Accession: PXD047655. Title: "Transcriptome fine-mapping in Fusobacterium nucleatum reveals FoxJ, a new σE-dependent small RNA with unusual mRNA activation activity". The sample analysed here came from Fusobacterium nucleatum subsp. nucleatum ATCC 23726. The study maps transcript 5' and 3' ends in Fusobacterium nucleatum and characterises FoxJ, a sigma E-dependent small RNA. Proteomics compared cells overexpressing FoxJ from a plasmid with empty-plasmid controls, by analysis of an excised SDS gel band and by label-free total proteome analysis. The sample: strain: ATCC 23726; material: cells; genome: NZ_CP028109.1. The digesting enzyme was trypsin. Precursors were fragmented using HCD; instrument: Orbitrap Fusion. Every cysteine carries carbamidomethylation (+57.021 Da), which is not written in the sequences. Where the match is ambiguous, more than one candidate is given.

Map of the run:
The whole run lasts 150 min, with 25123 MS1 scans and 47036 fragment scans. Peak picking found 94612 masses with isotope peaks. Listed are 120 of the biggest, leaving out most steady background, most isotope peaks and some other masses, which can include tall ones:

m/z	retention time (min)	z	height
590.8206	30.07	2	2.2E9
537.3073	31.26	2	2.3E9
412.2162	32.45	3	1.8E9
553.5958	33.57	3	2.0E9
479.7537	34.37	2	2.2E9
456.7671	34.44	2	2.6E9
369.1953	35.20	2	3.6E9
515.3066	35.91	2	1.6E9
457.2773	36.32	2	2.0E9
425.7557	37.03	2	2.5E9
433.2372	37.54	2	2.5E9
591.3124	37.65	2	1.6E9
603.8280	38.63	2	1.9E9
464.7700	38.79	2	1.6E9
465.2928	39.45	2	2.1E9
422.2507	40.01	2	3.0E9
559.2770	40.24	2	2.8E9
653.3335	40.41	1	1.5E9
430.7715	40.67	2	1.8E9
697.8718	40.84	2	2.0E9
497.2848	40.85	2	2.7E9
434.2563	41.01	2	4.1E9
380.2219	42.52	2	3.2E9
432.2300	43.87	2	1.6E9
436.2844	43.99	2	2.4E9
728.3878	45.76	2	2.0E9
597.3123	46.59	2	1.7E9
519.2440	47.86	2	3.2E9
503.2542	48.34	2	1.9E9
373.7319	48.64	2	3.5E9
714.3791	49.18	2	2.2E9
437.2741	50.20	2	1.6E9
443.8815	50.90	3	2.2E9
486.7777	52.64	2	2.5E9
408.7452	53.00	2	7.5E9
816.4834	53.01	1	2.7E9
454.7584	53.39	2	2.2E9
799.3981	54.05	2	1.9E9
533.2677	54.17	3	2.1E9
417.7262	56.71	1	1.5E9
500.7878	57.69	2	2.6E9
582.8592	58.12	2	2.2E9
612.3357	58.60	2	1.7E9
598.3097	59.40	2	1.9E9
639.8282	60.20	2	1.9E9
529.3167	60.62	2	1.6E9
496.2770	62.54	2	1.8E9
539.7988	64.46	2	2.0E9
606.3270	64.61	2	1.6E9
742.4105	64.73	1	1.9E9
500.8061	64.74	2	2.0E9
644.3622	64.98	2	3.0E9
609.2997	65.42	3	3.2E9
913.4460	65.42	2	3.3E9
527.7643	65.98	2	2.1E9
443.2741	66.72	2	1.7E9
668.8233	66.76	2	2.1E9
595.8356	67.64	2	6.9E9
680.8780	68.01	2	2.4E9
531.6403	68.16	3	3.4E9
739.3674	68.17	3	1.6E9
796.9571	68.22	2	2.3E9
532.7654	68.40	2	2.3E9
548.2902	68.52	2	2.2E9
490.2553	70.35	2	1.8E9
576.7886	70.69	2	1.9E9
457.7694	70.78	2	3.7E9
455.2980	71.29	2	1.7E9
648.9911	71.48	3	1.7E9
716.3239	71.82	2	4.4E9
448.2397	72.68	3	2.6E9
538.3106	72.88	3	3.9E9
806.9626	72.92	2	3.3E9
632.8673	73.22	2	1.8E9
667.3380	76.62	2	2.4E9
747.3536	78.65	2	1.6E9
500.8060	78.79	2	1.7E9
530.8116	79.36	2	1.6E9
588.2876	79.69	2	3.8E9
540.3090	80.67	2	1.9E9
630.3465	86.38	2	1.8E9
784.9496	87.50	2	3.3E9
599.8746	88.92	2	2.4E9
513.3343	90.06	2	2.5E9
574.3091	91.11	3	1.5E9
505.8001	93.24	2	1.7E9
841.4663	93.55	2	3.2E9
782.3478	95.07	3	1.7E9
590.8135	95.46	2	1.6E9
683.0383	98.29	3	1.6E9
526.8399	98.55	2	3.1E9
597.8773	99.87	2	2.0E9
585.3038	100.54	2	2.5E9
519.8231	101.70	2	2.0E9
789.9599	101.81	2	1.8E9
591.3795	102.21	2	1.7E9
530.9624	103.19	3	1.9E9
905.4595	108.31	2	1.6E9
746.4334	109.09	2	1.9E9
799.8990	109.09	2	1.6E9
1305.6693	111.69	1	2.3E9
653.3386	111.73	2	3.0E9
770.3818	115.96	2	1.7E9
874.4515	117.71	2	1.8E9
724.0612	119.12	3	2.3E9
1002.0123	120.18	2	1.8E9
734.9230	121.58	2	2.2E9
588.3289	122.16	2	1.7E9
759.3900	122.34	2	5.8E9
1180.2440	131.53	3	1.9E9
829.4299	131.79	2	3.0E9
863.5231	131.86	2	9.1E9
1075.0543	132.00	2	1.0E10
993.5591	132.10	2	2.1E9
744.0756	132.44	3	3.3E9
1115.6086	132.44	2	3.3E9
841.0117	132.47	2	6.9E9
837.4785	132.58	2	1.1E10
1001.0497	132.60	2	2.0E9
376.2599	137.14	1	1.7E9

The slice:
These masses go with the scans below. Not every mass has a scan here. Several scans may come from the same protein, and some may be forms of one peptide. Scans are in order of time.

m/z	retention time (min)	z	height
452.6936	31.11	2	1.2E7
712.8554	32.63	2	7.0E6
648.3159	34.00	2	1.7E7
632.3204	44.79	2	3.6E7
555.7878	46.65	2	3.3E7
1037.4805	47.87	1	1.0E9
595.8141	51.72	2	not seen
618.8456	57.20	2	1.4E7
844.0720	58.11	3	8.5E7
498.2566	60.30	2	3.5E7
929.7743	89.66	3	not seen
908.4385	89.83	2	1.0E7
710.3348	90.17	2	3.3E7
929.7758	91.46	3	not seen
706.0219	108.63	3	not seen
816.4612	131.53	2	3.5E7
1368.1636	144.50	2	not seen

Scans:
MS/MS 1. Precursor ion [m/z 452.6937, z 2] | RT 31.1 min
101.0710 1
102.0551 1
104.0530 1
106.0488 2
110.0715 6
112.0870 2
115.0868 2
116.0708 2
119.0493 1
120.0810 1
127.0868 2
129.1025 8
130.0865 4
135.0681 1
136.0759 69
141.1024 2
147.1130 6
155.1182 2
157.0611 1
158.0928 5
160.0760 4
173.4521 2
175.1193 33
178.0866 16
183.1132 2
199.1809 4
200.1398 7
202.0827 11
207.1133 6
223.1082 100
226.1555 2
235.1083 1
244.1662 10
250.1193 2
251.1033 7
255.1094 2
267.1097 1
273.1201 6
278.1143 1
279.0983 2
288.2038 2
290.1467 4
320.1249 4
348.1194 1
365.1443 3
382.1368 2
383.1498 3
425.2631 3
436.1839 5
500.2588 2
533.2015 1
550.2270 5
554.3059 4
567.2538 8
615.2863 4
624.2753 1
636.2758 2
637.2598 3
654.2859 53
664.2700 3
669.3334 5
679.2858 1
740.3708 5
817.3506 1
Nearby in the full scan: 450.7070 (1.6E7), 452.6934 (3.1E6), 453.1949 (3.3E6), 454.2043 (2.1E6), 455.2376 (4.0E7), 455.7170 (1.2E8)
Shortlist:
1) SYSNYDR - confident
Assignments: 112.0870 -> Imm-R-NH3, 136.0759 -> Imm-Y, 158.0928 -> y1-NH3, 175.1193 -> y1, 202.0827 -> internal SN, 223.1082 -> a2, 250.1193 -> internal NY-CO, 251.1033 -> b2, 273.1201 -> y2-NH3, 278.1143 -> internal NY, 279.0983 -> internal YD, 290.1467 -> y2, 320.1249 -> b3-H2O, 365.1443 -> internal YSN, 436.1839 -> y3-NH3, 550.2270 -> y4-NH3, 567.2538 -> y4, 636.2758 -> y5-H2O, 637.2598 -> y5-NH3, 654.2859 -> y5, 817.3506 -> y6
Likely interfering peptide: YADEHIR (2+), giving 235.1083 -> b2, 288.2038 -> y2, 425.2631 -> y3, 554.3059 -> y4, 669.3334 -> y5, 740.3708 -> y6

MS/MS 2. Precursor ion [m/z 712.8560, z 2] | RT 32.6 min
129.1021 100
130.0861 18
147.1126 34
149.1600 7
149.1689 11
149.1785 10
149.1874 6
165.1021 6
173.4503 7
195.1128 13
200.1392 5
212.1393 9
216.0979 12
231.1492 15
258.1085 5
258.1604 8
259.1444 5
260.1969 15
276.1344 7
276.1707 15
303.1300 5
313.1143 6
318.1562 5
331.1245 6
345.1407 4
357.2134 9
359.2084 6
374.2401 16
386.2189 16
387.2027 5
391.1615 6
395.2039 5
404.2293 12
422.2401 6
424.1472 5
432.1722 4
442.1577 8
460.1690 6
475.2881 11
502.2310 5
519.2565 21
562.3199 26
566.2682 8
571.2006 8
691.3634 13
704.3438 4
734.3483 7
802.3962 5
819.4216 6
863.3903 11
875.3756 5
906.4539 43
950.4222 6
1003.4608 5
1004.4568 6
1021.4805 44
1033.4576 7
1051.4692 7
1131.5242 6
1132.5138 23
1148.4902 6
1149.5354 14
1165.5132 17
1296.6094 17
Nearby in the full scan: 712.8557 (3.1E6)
Shortlist:
1) KFQN(+0.98)SQESTNIK - confident
Assignments: 129.1021 -> y1-H2O, 130.0861 -> y1-NH3, 147.1126 -> y1, 216.0979 -> internal SQ, 258.1085 -> internal QE, 258.1604 -> b2-H2O, 259.1444 -> b2-NH3, 260.1969 -> y2, 276.1344 -> internal FQ, 276.1707 -> b2, 303.1300 -> internal STN, 313.1143 -> internal QN(+0.98)S-H2O, 331.1245 -> internal QN(+0.98)S, 345.1407 -> internal SQE, 357.2134 -> y3-NH3, 374.2401 -> y3, 386.2189 -> b3-H2O, 387.2027 -> b3-NH3, 391.1615 -> internal FQN(+0.98), 404.2293 -> b3, 432.1722 -> internal SQES, 460.1690 -> internal N(+0.98)SQE, 475.2881 -> y4, 502.2310 -> b4-NH3, 519.2565 -> b4, 562.3199 -> y5, 566.2682 -> y10-H2O^2+, 691.3634 -> y6, 704.3438 -> precursor-NH3^2+, 734.3483 -> b6, 802.3962 -> y7-NH3, 819.4216 -> y7, 863.3903 -> b7, 906.4539 -> y8, 950.4222 -> b8, 1003.4608 -> y9-H2O, 1004.4568 -> y9-NH3, 1021.4805 -> y9, 1033.4576 -> b9-H2O, 1051.4692 -> b9, 1131.5242 -> y10-H2O, 1132.5138 -> y10-NH3, 1148.4902 -> b10-NH3, 1149.5354 -> y10, 1165.5132 -> b10, 1296.6094 -> y11

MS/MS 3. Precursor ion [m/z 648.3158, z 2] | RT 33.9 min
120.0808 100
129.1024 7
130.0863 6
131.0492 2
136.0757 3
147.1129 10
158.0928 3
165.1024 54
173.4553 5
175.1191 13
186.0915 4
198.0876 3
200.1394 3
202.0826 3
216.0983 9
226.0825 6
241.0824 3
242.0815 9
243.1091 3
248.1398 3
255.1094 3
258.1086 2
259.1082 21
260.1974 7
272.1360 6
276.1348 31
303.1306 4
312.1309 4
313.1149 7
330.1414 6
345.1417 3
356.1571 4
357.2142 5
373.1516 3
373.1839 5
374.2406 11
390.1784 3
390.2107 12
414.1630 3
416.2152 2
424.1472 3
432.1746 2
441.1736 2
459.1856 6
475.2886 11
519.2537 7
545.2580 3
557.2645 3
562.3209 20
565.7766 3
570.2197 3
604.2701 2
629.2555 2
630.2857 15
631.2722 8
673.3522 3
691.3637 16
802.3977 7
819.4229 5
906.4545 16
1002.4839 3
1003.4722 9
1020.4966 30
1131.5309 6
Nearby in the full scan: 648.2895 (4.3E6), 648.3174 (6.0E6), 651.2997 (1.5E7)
Relative to scan 2, the neutral mass is about 129.08 Da lighter. The peaks in common include that scan's y1, y2, y3, y4, y5, y6, y7 and y8. Shifted by that mass: that scan's b4 to 390.1784 (b3 here).
Shortlist:
1) FQNSQESTNIK - confident
Assignments: 120.0808 -> Imm-F, 129.1024 -> y1-H2O, 130.0863 -> y1-NH3, 147.1129 -> y1, 198.0876 -> internal SQ-H2O, 202.0826 -> internal NS, 216.0983 -> internal SQ, 243.1091 -> internal QN, 248.1398 -> a2, 258.1086 -> internal QE, 259.1082 -> b2-NH3, 260.1974 -> y2, 276.1348 -> b2, 303.1306 -> internal STN, 312.1309 -> internal QNS-H2O, 330.1414 -> internal QNS, 345.1417 -> internal SQE, 357.2142 -> y3-NH3, 373.1516 -> b3-NH3, 374.2406 -> y3, 390.1784 -> b3, 416.2152 -> internal STNI, 432.1746 -> internal SQES, 459.1856 -> internal NSQE, 475.2886 -> y4, 562.3209 -> y5, 565.7766 -> y10-H2O^2+, 673.3522 -> y6-H2O, 691.3637 -> y6, 802.3977 -> y7-NH3, 819.4229 -> y7, 906.4545 -> y8, 1002.4839 -> y9-H2O, 1003.4722 -> y9-NH3, 1020.4966 -> y9, 1131.5309 -> y10-NH3

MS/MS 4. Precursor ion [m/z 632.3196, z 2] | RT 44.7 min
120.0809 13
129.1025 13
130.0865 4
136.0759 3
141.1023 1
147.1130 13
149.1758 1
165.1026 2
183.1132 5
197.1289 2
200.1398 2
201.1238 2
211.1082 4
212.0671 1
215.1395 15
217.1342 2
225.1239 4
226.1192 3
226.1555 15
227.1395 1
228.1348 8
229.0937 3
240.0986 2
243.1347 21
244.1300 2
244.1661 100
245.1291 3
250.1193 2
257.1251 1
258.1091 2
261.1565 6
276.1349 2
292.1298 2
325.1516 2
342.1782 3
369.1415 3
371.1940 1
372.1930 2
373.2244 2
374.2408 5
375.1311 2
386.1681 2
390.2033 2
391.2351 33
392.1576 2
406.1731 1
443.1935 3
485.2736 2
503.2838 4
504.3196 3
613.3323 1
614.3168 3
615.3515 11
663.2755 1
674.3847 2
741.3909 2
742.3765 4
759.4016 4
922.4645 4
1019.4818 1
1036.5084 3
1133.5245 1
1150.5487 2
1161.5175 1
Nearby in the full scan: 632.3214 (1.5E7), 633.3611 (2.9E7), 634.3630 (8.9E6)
Shortlist:
1) INNYQQELNK - confident
Assignments: 129.1025 -> y1-H2O, 130.0865 -> y1-NH3, 136.0759 -> Imm-Y, 147.1130 -> y1, 200.1398 -> a2, 211.1082 -> b2-NH3, 228.1348 -> b2, 244.1300 -> y2-NH3, 261.1565 -> y2, 325.1516 -> b3-NH3, 342.1782 -> b3, 371.1940 -> internal QEL, 374.2408 -> y3, 386.1681 -> internal QQE, 392.1576 -> internal NNY, 406.1731 -> internal NYQ, 485.2736 -> y4-H2O, 503.2838 -> y4, 613.3323 -> y5-H2O, 614.3168 -> y5-NH3, 741.3909 -> y6-H2O, 742.3765 -> y6-NH3, 759.4016 -> y6, 922.4645 -> y7, 1019.4818 -> y8-NH3, 1036.5084 -> y8, 1133.5245 -> y9-NH3, 1150.5487 -> y9

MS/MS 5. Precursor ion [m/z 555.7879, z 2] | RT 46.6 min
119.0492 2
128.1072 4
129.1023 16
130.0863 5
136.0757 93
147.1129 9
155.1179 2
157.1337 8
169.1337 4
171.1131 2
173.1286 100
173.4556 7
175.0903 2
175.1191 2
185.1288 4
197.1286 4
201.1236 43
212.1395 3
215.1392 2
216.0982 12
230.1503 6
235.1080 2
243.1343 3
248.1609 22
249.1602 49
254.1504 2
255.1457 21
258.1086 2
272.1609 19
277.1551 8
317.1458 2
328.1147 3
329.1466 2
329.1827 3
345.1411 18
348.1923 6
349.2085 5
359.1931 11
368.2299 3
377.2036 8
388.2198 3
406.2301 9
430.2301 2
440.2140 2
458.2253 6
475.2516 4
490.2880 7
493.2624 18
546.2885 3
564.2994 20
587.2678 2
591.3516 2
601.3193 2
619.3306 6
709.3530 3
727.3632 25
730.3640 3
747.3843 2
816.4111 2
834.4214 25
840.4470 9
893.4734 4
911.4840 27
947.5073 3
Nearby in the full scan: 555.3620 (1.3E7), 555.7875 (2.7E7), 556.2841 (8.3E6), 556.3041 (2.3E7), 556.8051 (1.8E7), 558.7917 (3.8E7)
Shortlist:
1) YLSQEIETK - confident
Assignments: 129.1023 -> y1-H2O, 130.0863 -> y1-NH3, 136.0757 -> Imm-Y, 147.1129 -> y1, 230.1503 -> y2-H2O, 248.1609 -> y2, 249.1602 -> a2, 277.1551 -> b2, 329.1827 -> internal LSQ, 345.1411 -> internal SQE, 359.1931 -> y3-H2O, 377.2036 -> y3, 458.2253 -> internal LSQE, 490.2880 -> y4, 601.3193 -> y5-H2O, 619.3306 -> y5, 730.3640 -> y6-NH3, 747.3843 -> y6, 816.4111 -> y7-H2O, 834.4214 -> y7, 947.5073 -> y8
Likely interfering peptide: TVALYASGTTK (2+), giving 201.1236 -> b2, 272.1609 -> b3, 349.2085 -> y3, 406.2301 -> y4, 493.2624 -> y5, 564.2994 -> y6, 727.3632 -> y7, 840.4470 -> y8, 911.4840 -> y9

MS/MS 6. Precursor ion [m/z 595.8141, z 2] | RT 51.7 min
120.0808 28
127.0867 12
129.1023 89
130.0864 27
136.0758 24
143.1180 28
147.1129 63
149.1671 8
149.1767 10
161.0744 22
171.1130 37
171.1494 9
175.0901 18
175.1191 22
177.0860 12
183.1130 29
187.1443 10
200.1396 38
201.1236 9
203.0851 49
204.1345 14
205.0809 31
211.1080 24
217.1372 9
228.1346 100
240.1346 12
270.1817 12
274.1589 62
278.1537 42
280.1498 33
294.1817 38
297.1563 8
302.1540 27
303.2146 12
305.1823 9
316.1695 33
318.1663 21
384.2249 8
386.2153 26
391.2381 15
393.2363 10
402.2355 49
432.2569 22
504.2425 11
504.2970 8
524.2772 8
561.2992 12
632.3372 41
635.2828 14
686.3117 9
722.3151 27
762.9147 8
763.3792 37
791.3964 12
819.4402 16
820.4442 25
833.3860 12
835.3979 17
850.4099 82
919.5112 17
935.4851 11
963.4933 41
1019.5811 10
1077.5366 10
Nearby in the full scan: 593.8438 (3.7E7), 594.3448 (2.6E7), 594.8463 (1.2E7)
Shortlist:
1) LNLSMAEERK - confident
Assignments: 129.1023 -> y1-H2O, 130.0864 -> y1-NH3, 147.1129 -> y1, 200.1396 -> a2, 211.1080 -> b2-NH3, 228.1346 -> b2, 303.2146 -> y2, 432.2569 -> y3, 561.2992 -> y4, 632.3372 -> y5, 763.3792 -> y6, 833.3860 -> y7-NH3, 850.4099 -> y7, 963.4933 -> y8, 1077.5366 -> y9
Likely interfering peptide: KEFSALDPTGK (2+), giving 204.1345 -> y2, 305.1823 -> y3, 402.2355 -> y4, 791.3964 -> b7, 935.4851 -> y9

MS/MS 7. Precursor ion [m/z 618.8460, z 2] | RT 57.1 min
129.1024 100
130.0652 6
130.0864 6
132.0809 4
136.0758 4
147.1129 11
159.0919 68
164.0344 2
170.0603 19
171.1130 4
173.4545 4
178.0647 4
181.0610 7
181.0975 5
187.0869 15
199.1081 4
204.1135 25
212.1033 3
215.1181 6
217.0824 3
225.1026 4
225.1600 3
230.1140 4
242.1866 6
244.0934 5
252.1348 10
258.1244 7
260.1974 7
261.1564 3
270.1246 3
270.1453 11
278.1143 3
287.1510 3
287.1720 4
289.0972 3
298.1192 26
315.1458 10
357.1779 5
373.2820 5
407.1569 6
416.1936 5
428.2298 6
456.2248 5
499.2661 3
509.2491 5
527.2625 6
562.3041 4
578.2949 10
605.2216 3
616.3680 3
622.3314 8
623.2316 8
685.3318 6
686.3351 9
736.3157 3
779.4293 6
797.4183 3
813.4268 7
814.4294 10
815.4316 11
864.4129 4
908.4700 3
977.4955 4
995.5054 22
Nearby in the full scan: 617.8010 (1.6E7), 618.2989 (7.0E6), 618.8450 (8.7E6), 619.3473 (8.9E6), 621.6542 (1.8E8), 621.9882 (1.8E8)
Shortlist:
1) LKSEYNELLK - confident
Assignments: 129.1024 -> y1-H2O, 130.0864 -> y1-NH3, 136.0758 -> Imm-Y, 147.1129 -> y1, 225.1600 -> b2-NH3, 242.1866 -> b2, 260.1974 -> y2, 373.2820 -> y3, 562.3041 -> y9^2+, 616.3680 -> y5, 779.4293 -> y6, 864.4129 -> b7, 908.4700 -> y7, 977.4955 -> b8, 995.5054 -> y8

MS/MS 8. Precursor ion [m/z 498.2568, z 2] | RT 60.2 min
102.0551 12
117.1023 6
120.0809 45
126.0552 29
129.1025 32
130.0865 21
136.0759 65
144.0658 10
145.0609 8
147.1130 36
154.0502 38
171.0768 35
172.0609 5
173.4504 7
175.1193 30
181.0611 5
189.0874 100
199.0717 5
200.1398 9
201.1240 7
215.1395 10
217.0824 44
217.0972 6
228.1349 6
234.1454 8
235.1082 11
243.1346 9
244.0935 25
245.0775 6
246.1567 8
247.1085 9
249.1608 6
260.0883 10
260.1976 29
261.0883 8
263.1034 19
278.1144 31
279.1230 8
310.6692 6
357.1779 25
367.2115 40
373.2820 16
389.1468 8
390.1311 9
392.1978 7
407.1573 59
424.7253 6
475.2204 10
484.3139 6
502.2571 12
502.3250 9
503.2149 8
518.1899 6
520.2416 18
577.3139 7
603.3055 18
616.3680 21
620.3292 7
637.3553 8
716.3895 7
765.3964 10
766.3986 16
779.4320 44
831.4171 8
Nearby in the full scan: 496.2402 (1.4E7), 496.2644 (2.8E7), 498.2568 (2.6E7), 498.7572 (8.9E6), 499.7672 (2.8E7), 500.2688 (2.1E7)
Against scan 7, this peptide measures about 241.18 Da lighter. Shared peaks include scan 7's y1, y2, y3, y5 and y6.
Shortlist:
1) SEYNELLK - confident
Assignments: 102.0551 -> Imm-E, 129.1025 -> y1-H2O, 130.0865 -> y1-NH3, 136.0759 -> Imm-Y, 147.1130 -> y1, 189.0874 -> a2, 199.0717 -> b2-H2O, 217.0824 -> b2, 260.1976 -> y2, 357.1779 -> internal NEL, 373.2820 -> y3, 389.1468 -> internal EYN-H2O, 407.1573 -> internal EYN, 484.3139 -> y4-H2O, 502.3250 -> y4, 520.2416 -> internal YNEL, 616.3680 -> y5, 779.4320 -> y6

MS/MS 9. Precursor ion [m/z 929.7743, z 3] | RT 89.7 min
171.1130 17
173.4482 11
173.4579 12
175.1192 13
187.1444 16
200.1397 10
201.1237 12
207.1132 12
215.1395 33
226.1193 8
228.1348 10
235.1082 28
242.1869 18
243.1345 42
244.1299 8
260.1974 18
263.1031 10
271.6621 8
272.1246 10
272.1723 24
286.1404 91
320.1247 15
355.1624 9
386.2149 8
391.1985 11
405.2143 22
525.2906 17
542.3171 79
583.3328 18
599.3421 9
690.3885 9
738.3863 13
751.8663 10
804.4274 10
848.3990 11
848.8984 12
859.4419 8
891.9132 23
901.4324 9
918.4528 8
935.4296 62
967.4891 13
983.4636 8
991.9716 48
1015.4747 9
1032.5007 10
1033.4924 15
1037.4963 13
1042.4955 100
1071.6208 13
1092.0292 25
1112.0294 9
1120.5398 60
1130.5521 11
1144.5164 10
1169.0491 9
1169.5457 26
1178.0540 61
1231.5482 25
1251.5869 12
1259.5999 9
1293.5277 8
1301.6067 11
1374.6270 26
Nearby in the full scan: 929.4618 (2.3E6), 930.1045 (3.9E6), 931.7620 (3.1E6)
Shortlist:
1) LGDFN(+0.98)GVTLSSGYNISENNFDNRPR - confident
Assignments: 171.1130 -> b2, 175.1192 -> y1, 187.1444 -> internal TL-CO, 200.1397 -> internal NI-CO, 201.1237 -> internal VT, 215.1395 -> internal TL, 228.1348 -> internal NI, 235.1082 -> internal DF-CO, 263.1031 -> internal DF, 271.6621 -> y4^2+, 272.1246 -> internal N(+0.98)GV, 272.1723 -> y2, 286.1404 -> b3, 320.1247 -> internal GDF, 391.1985 -> internal YNI, 525.2906 -> y4-NH3, 542.3171 -> y4, 848.3990 -> y14^2+, 848.8984 -> y14^2+ isotope, 891.9132 -> y15^2+, 901.4324 -> b9-NH3, 918.4528 -> b9, 935.4296 -> y16^2+, 983.4636 -> y17-NH3^2+, 991.9716 -> y17^2+, 1015.4747 -> y8-NH3, 1032.5007 -> y8, 1033.4924 -> y18-H2O^2+, 1042.4955 -> y18^2+, 1092.0292 -> y19^2+, 1112.0294 -> y20-NH3^2+, 1120.5398 -> y20^2+, 1144.5164 -> y9-NH3, 1169.0491 -> y21-H2O^2+, 1169.5457 -> y21-NH3^2+, 1178.0540 -> y21^2+, 1231.5482 -> y10-NH3, 1251.5869 -> y22^2+

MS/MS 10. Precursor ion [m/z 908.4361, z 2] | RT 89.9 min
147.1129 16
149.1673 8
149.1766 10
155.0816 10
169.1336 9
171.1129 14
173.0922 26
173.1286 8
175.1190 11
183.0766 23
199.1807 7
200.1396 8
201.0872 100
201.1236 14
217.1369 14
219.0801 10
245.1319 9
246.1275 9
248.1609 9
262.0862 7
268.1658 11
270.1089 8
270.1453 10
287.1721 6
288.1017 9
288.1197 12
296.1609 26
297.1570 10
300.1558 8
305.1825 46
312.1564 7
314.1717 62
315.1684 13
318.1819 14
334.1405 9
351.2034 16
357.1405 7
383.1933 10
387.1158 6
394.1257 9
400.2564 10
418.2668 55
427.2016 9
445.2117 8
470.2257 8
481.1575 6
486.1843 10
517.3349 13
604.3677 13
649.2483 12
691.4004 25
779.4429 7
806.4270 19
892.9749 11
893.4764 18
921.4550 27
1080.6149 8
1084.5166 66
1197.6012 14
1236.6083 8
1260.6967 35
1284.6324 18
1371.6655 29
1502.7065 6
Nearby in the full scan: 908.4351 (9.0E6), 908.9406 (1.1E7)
Shortlist:
1) EALMSSIYDDSSVIGTK - confident
Assignments: 147.1129 -> y1, 171.1129 -> internal IG, 173.0922 -> a2, 173.1286 -> internal SI-CO, 183.0766 -> b2-H2O, 201.0872 -> b2, 201.1236 -> internal SI, 217.1369 -> internal LM-CO, 219.0801 -> internal MS, 245.1319 -> internal LM, 248.1609 -> y2, 287.1721 -> y3-H2O, 296.1609 -> b3-H2O, 305.1825 -> y3, 314.1717 -> b3, 394.1257 -> internal YDD, 400.2564 -> y4-H2O, 418.2668 -> y4, 427.2016 -> b4-H2O, 445.2117 -> b4, 481.1575 -> internal YDDS, 517.3349 -> y5, 604.3677 -> y6, 691.4004 -> y7, 806.4270 -> y8, 921.4550 -> y9, 1084.5166 -> y10, 1197.6012 -> y11, 1284.6324 -> y12, 1371.6655 -> y13, 1502.7065 -> y14

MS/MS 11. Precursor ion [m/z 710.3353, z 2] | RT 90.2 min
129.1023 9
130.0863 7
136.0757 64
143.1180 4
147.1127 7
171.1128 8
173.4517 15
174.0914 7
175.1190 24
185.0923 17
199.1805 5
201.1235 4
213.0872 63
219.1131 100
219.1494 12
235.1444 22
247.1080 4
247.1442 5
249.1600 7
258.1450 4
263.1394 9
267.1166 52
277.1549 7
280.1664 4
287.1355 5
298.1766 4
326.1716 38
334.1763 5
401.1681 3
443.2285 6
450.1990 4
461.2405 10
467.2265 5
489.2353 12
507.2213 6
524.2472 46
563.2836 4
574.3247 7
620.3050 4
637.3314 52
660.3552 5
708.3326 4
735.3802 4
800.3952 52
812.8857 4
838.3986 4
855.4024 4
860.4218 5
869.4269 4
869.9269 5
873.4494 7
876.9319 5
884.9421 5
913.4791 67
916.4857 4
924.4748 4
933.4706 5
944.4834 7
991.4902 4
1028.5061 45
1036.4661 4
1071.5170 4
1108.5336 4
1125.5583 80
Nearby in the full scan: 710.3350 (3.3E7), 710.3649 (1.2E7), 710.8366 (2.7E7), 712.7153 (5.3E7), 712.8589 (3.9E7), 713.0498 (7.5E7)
Shortlist:
1) YMPDLYLGYER - confident
Assignments: 136.0757 -> Imm-Y, 143.1180 -> internal LG-CO, 171.1128 -> internal LG, 175.1190 -> y1, 185.0923 -> internal PD-CO, 213.0872 -> internal PD, 249.1600 -> internal LY-CO, 267.1166 -> a2, 277.1549 -> internal LY, 287.1355 -> y2-NH3, 326.1716 -> internal PDL, 334.1763 -> internal YLG, 450.1990 -> y3-NH3, 467.2265 -> y3, 489.2353 -> internal PDLY, 507.2213 -> y4-NH3, 524.2472 -> y4, 563.2836 -> y9^2+, 620.3050 -> y5-NH3, 637.3314 -> y5, 800.3952 -> y6, 913.4791 -> y7, 1028.5061 -> y8, 1108.5336 -> y9-NH3, 1125.5583 -> y9

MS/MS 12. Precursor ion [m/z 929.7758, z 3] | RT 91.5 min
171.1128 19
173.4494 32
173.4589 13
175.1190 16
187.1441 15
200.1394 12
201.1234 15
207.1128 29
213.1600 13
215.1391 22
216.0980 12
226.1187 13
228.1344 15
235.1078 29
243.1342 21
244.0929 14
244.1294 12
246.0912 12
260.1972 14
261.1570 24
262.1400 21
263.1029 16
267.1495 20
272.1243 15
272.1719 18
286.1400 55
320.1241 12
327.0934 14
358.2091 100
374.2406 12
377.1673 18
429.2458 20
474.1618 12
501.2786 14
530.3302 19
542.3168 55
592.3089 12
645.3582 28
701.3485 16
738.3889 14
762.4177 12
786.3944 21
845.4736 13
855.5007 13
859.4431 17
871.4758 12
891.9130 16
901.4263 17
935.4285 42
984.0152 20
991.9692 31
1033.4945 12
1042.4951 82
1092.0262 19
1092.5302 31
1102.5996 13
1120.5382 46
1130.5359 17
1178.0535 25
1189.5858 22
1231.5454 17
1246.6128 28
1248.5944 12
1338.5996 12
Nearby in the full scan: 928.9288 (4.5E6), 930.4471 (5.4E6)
Same precursor as scan 9, but 2 min later. The peaks in common include that scan's y4, y15^2+, y16^2+, y17^2+, y18^2+, y19^2+, y20^2+ and y21^2+.
Shortlist:
1) LGDFN(+0.98)GVTLSSGYNISENNFDNRPR - probable
2) LGDFNGVTLSSGYNISENNFDNRPR with an M+1 precursor - unlikely
A deamidated peptide is hard to tell from a heavier isotope of the unmodified one.
Assignments under the best match: 171.1128 -> b2, 175.1190 -> y1, 272.1243 -> internal N(+0.98)GV, 272.1719 -> y2, 286.1400 -> b3, 320.1241 -> internal GDF, 542.3168 -> y4, 786.3944 -> y6-H2O, 891.9130 -> y15^2+, 901.4263 -> b9-NH3, 935.4285 -> y16^2+, 991.9692 -> y17^2+, 1033.4945 -> y18-H2O^2+, 1042.4951 -> y18^2+, 1092.0262 -> y19^2+, 1092.5302 -> b11, 1120.5382 -> y20^2+, 1178.0535 -> y21^2+, 1231.5454 -> y10-NH3

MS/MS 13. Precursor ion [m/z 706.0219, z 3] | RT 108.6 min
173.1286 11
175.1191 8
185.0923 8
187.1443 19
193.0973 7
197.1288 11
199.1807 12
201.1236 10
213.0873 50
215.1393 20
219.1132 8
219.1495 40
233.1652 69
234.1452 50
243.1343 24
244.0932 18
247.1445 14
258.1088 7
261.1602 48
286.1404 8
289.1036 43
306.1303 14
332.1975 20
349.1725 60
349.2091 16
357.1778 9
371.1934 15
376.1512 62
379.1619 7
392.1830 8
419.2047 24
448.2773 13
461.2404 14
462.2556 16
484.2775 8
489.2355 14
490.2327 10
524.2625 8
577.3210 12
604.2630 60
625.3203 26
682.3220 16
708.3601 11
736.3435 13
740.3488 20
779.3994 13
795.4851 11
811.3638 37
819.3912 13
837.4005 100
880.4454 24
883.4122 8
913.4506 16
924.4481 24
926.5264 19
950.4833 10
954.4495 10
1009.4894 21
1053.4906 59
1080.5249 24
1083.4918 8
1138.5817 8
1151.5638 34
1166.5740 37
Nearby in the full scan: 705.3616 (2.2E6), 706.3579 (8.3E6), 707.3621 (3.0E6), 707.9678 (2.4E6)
Shortlist: unassigned
Seems to contain ions of: LFAAETAMEVTTK (2+), giving 261.1602 -> b2, 332.1975 -> b3, 349.2091 -> y3, 448.2773 -> y4, 577.3210 -> y5, 708.3601 -> y6, 779.3994 -> y7, 880.4454 -> y8, 1009.4894 -> y9, 1080.5249 -> y10, 1151.5638 -> y11

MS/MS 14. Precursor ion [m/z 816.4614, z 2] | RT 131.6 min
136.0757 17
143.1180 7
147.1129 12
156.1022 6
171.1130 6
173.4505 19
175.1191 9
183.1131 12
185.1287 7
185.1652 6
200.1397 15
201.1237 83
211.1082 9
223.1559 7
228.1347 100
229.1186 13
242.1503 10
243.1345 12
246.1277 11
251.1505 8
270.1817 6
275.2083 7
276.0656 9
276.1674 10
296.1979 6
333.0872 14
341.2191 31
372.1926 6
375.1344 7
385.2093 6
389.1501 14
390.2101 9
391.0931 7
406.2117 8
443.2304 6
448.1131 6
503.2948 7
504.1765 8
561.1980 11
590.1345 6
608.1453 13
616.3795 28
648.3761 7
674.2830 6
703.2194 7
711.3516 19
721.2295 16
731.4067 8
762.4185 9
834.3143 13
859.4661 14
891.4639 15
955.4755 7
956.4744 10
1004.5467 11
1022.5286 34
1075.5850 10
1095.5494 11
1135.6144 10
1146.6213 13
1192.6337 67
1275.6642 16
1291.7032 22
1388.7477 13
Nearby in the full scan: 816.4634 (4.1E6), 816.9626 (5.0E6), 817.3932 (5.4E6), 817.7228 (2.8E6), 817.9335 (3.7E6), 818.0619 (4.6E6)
Shortlist:
1) INLVGLYQDILNTR - confident
Assignments: 136.0757 -> Imm-Y, 143.1180 -> internal GL-CO, 171.1130 -> internal GL, 175.1191 -> y1, 200.1397 -> a2, 201.1237 -> internal DI-CO, 211.1082 -> b2-NH3, 228.1347 -> b2, 229.1186 -> internal DI, 270.1817 -> internal LVG, 276.1674 -> y2, 341.2191 -> b3, 390.2101 -> y3, 503.2948 -> y4, 616.3795 -> y5, 731.4067 -> y6, 859.4661 -> y7, 1022.5286 -> y8, 1135.6144 -> y9, 1192.6337 -> y10, 1291.7032 -> y11

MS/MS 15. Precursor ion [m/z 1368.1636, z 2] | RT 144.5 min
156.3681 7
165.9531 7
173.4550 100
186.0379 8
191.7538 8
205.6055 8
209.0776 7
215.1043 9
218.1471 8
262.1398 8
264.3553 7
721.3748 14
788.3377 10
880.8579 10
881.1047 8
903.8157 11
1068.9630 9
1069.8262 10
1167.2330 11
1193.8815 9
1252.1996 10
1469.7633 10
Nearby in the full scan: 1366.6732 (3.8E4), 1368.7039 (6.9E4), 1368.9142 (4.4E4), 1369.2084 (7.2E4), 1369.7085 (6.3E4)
Shortlist: no confident match

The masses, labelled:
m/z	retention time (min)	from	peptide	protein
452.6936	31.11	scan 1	SYSNYDR	TolC family protein (D5RDQ9)
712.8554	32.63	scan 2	KFQN(+0.98)SQESTNIK	TolC family protein (D5RDQ9)
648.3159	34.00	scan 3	FQNSQESTNIK	TolC family protein (D5RDQ9)
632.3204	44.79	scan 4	INNYQQELNK	TolC family protein (D5RDQ9)
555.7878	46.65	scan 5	YLSQEIETK	TolC family protein (D5RDQ9)
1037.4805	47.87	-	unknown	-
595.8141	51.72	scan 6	LNLSMAEERK	TolC family protein (D5RDQ9)
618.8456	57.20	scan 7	LKSEYNELLK	TolC family protein (D5RDQ9)
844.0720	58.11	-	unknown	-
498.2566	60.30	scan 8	SEYNELLK	TolC family protein (D5RDQ9)
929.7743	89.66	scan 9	LGDFN(+0.98)GVTLSSGYNISENNFDNRPR	TolC family protein (D5RDQ9)
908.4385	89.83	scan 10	EALMSSIYDDSSVIGTK	Uncharacterized protein (D5RBH7)
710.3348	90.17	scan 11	YMPDLYLGYER	TolC family protein (D5RDQ9)
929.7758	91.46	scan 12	LGDFN(+0.98)GVTLSSGYNISENNFDNRPR	TolC family protein (D5RDQ9)
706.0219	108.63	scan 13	unknown	-
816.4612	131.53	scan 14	INLVGLYQDILNTR	TolC family protein (D5RDQ9)
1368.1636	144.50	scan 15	unknown	-

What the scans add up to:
- Scans 1, 2, 3, 4, 5, 6, 7, 8, 9, 11, 12 and 14: 11 peptides of TolC family protein (HMPREF0397_1344, D5RDQ9). These scans cover residues 48-59, 65-89, 140-149, 161-174, 276-303, 363-372 and 412-420 of its 437 residues.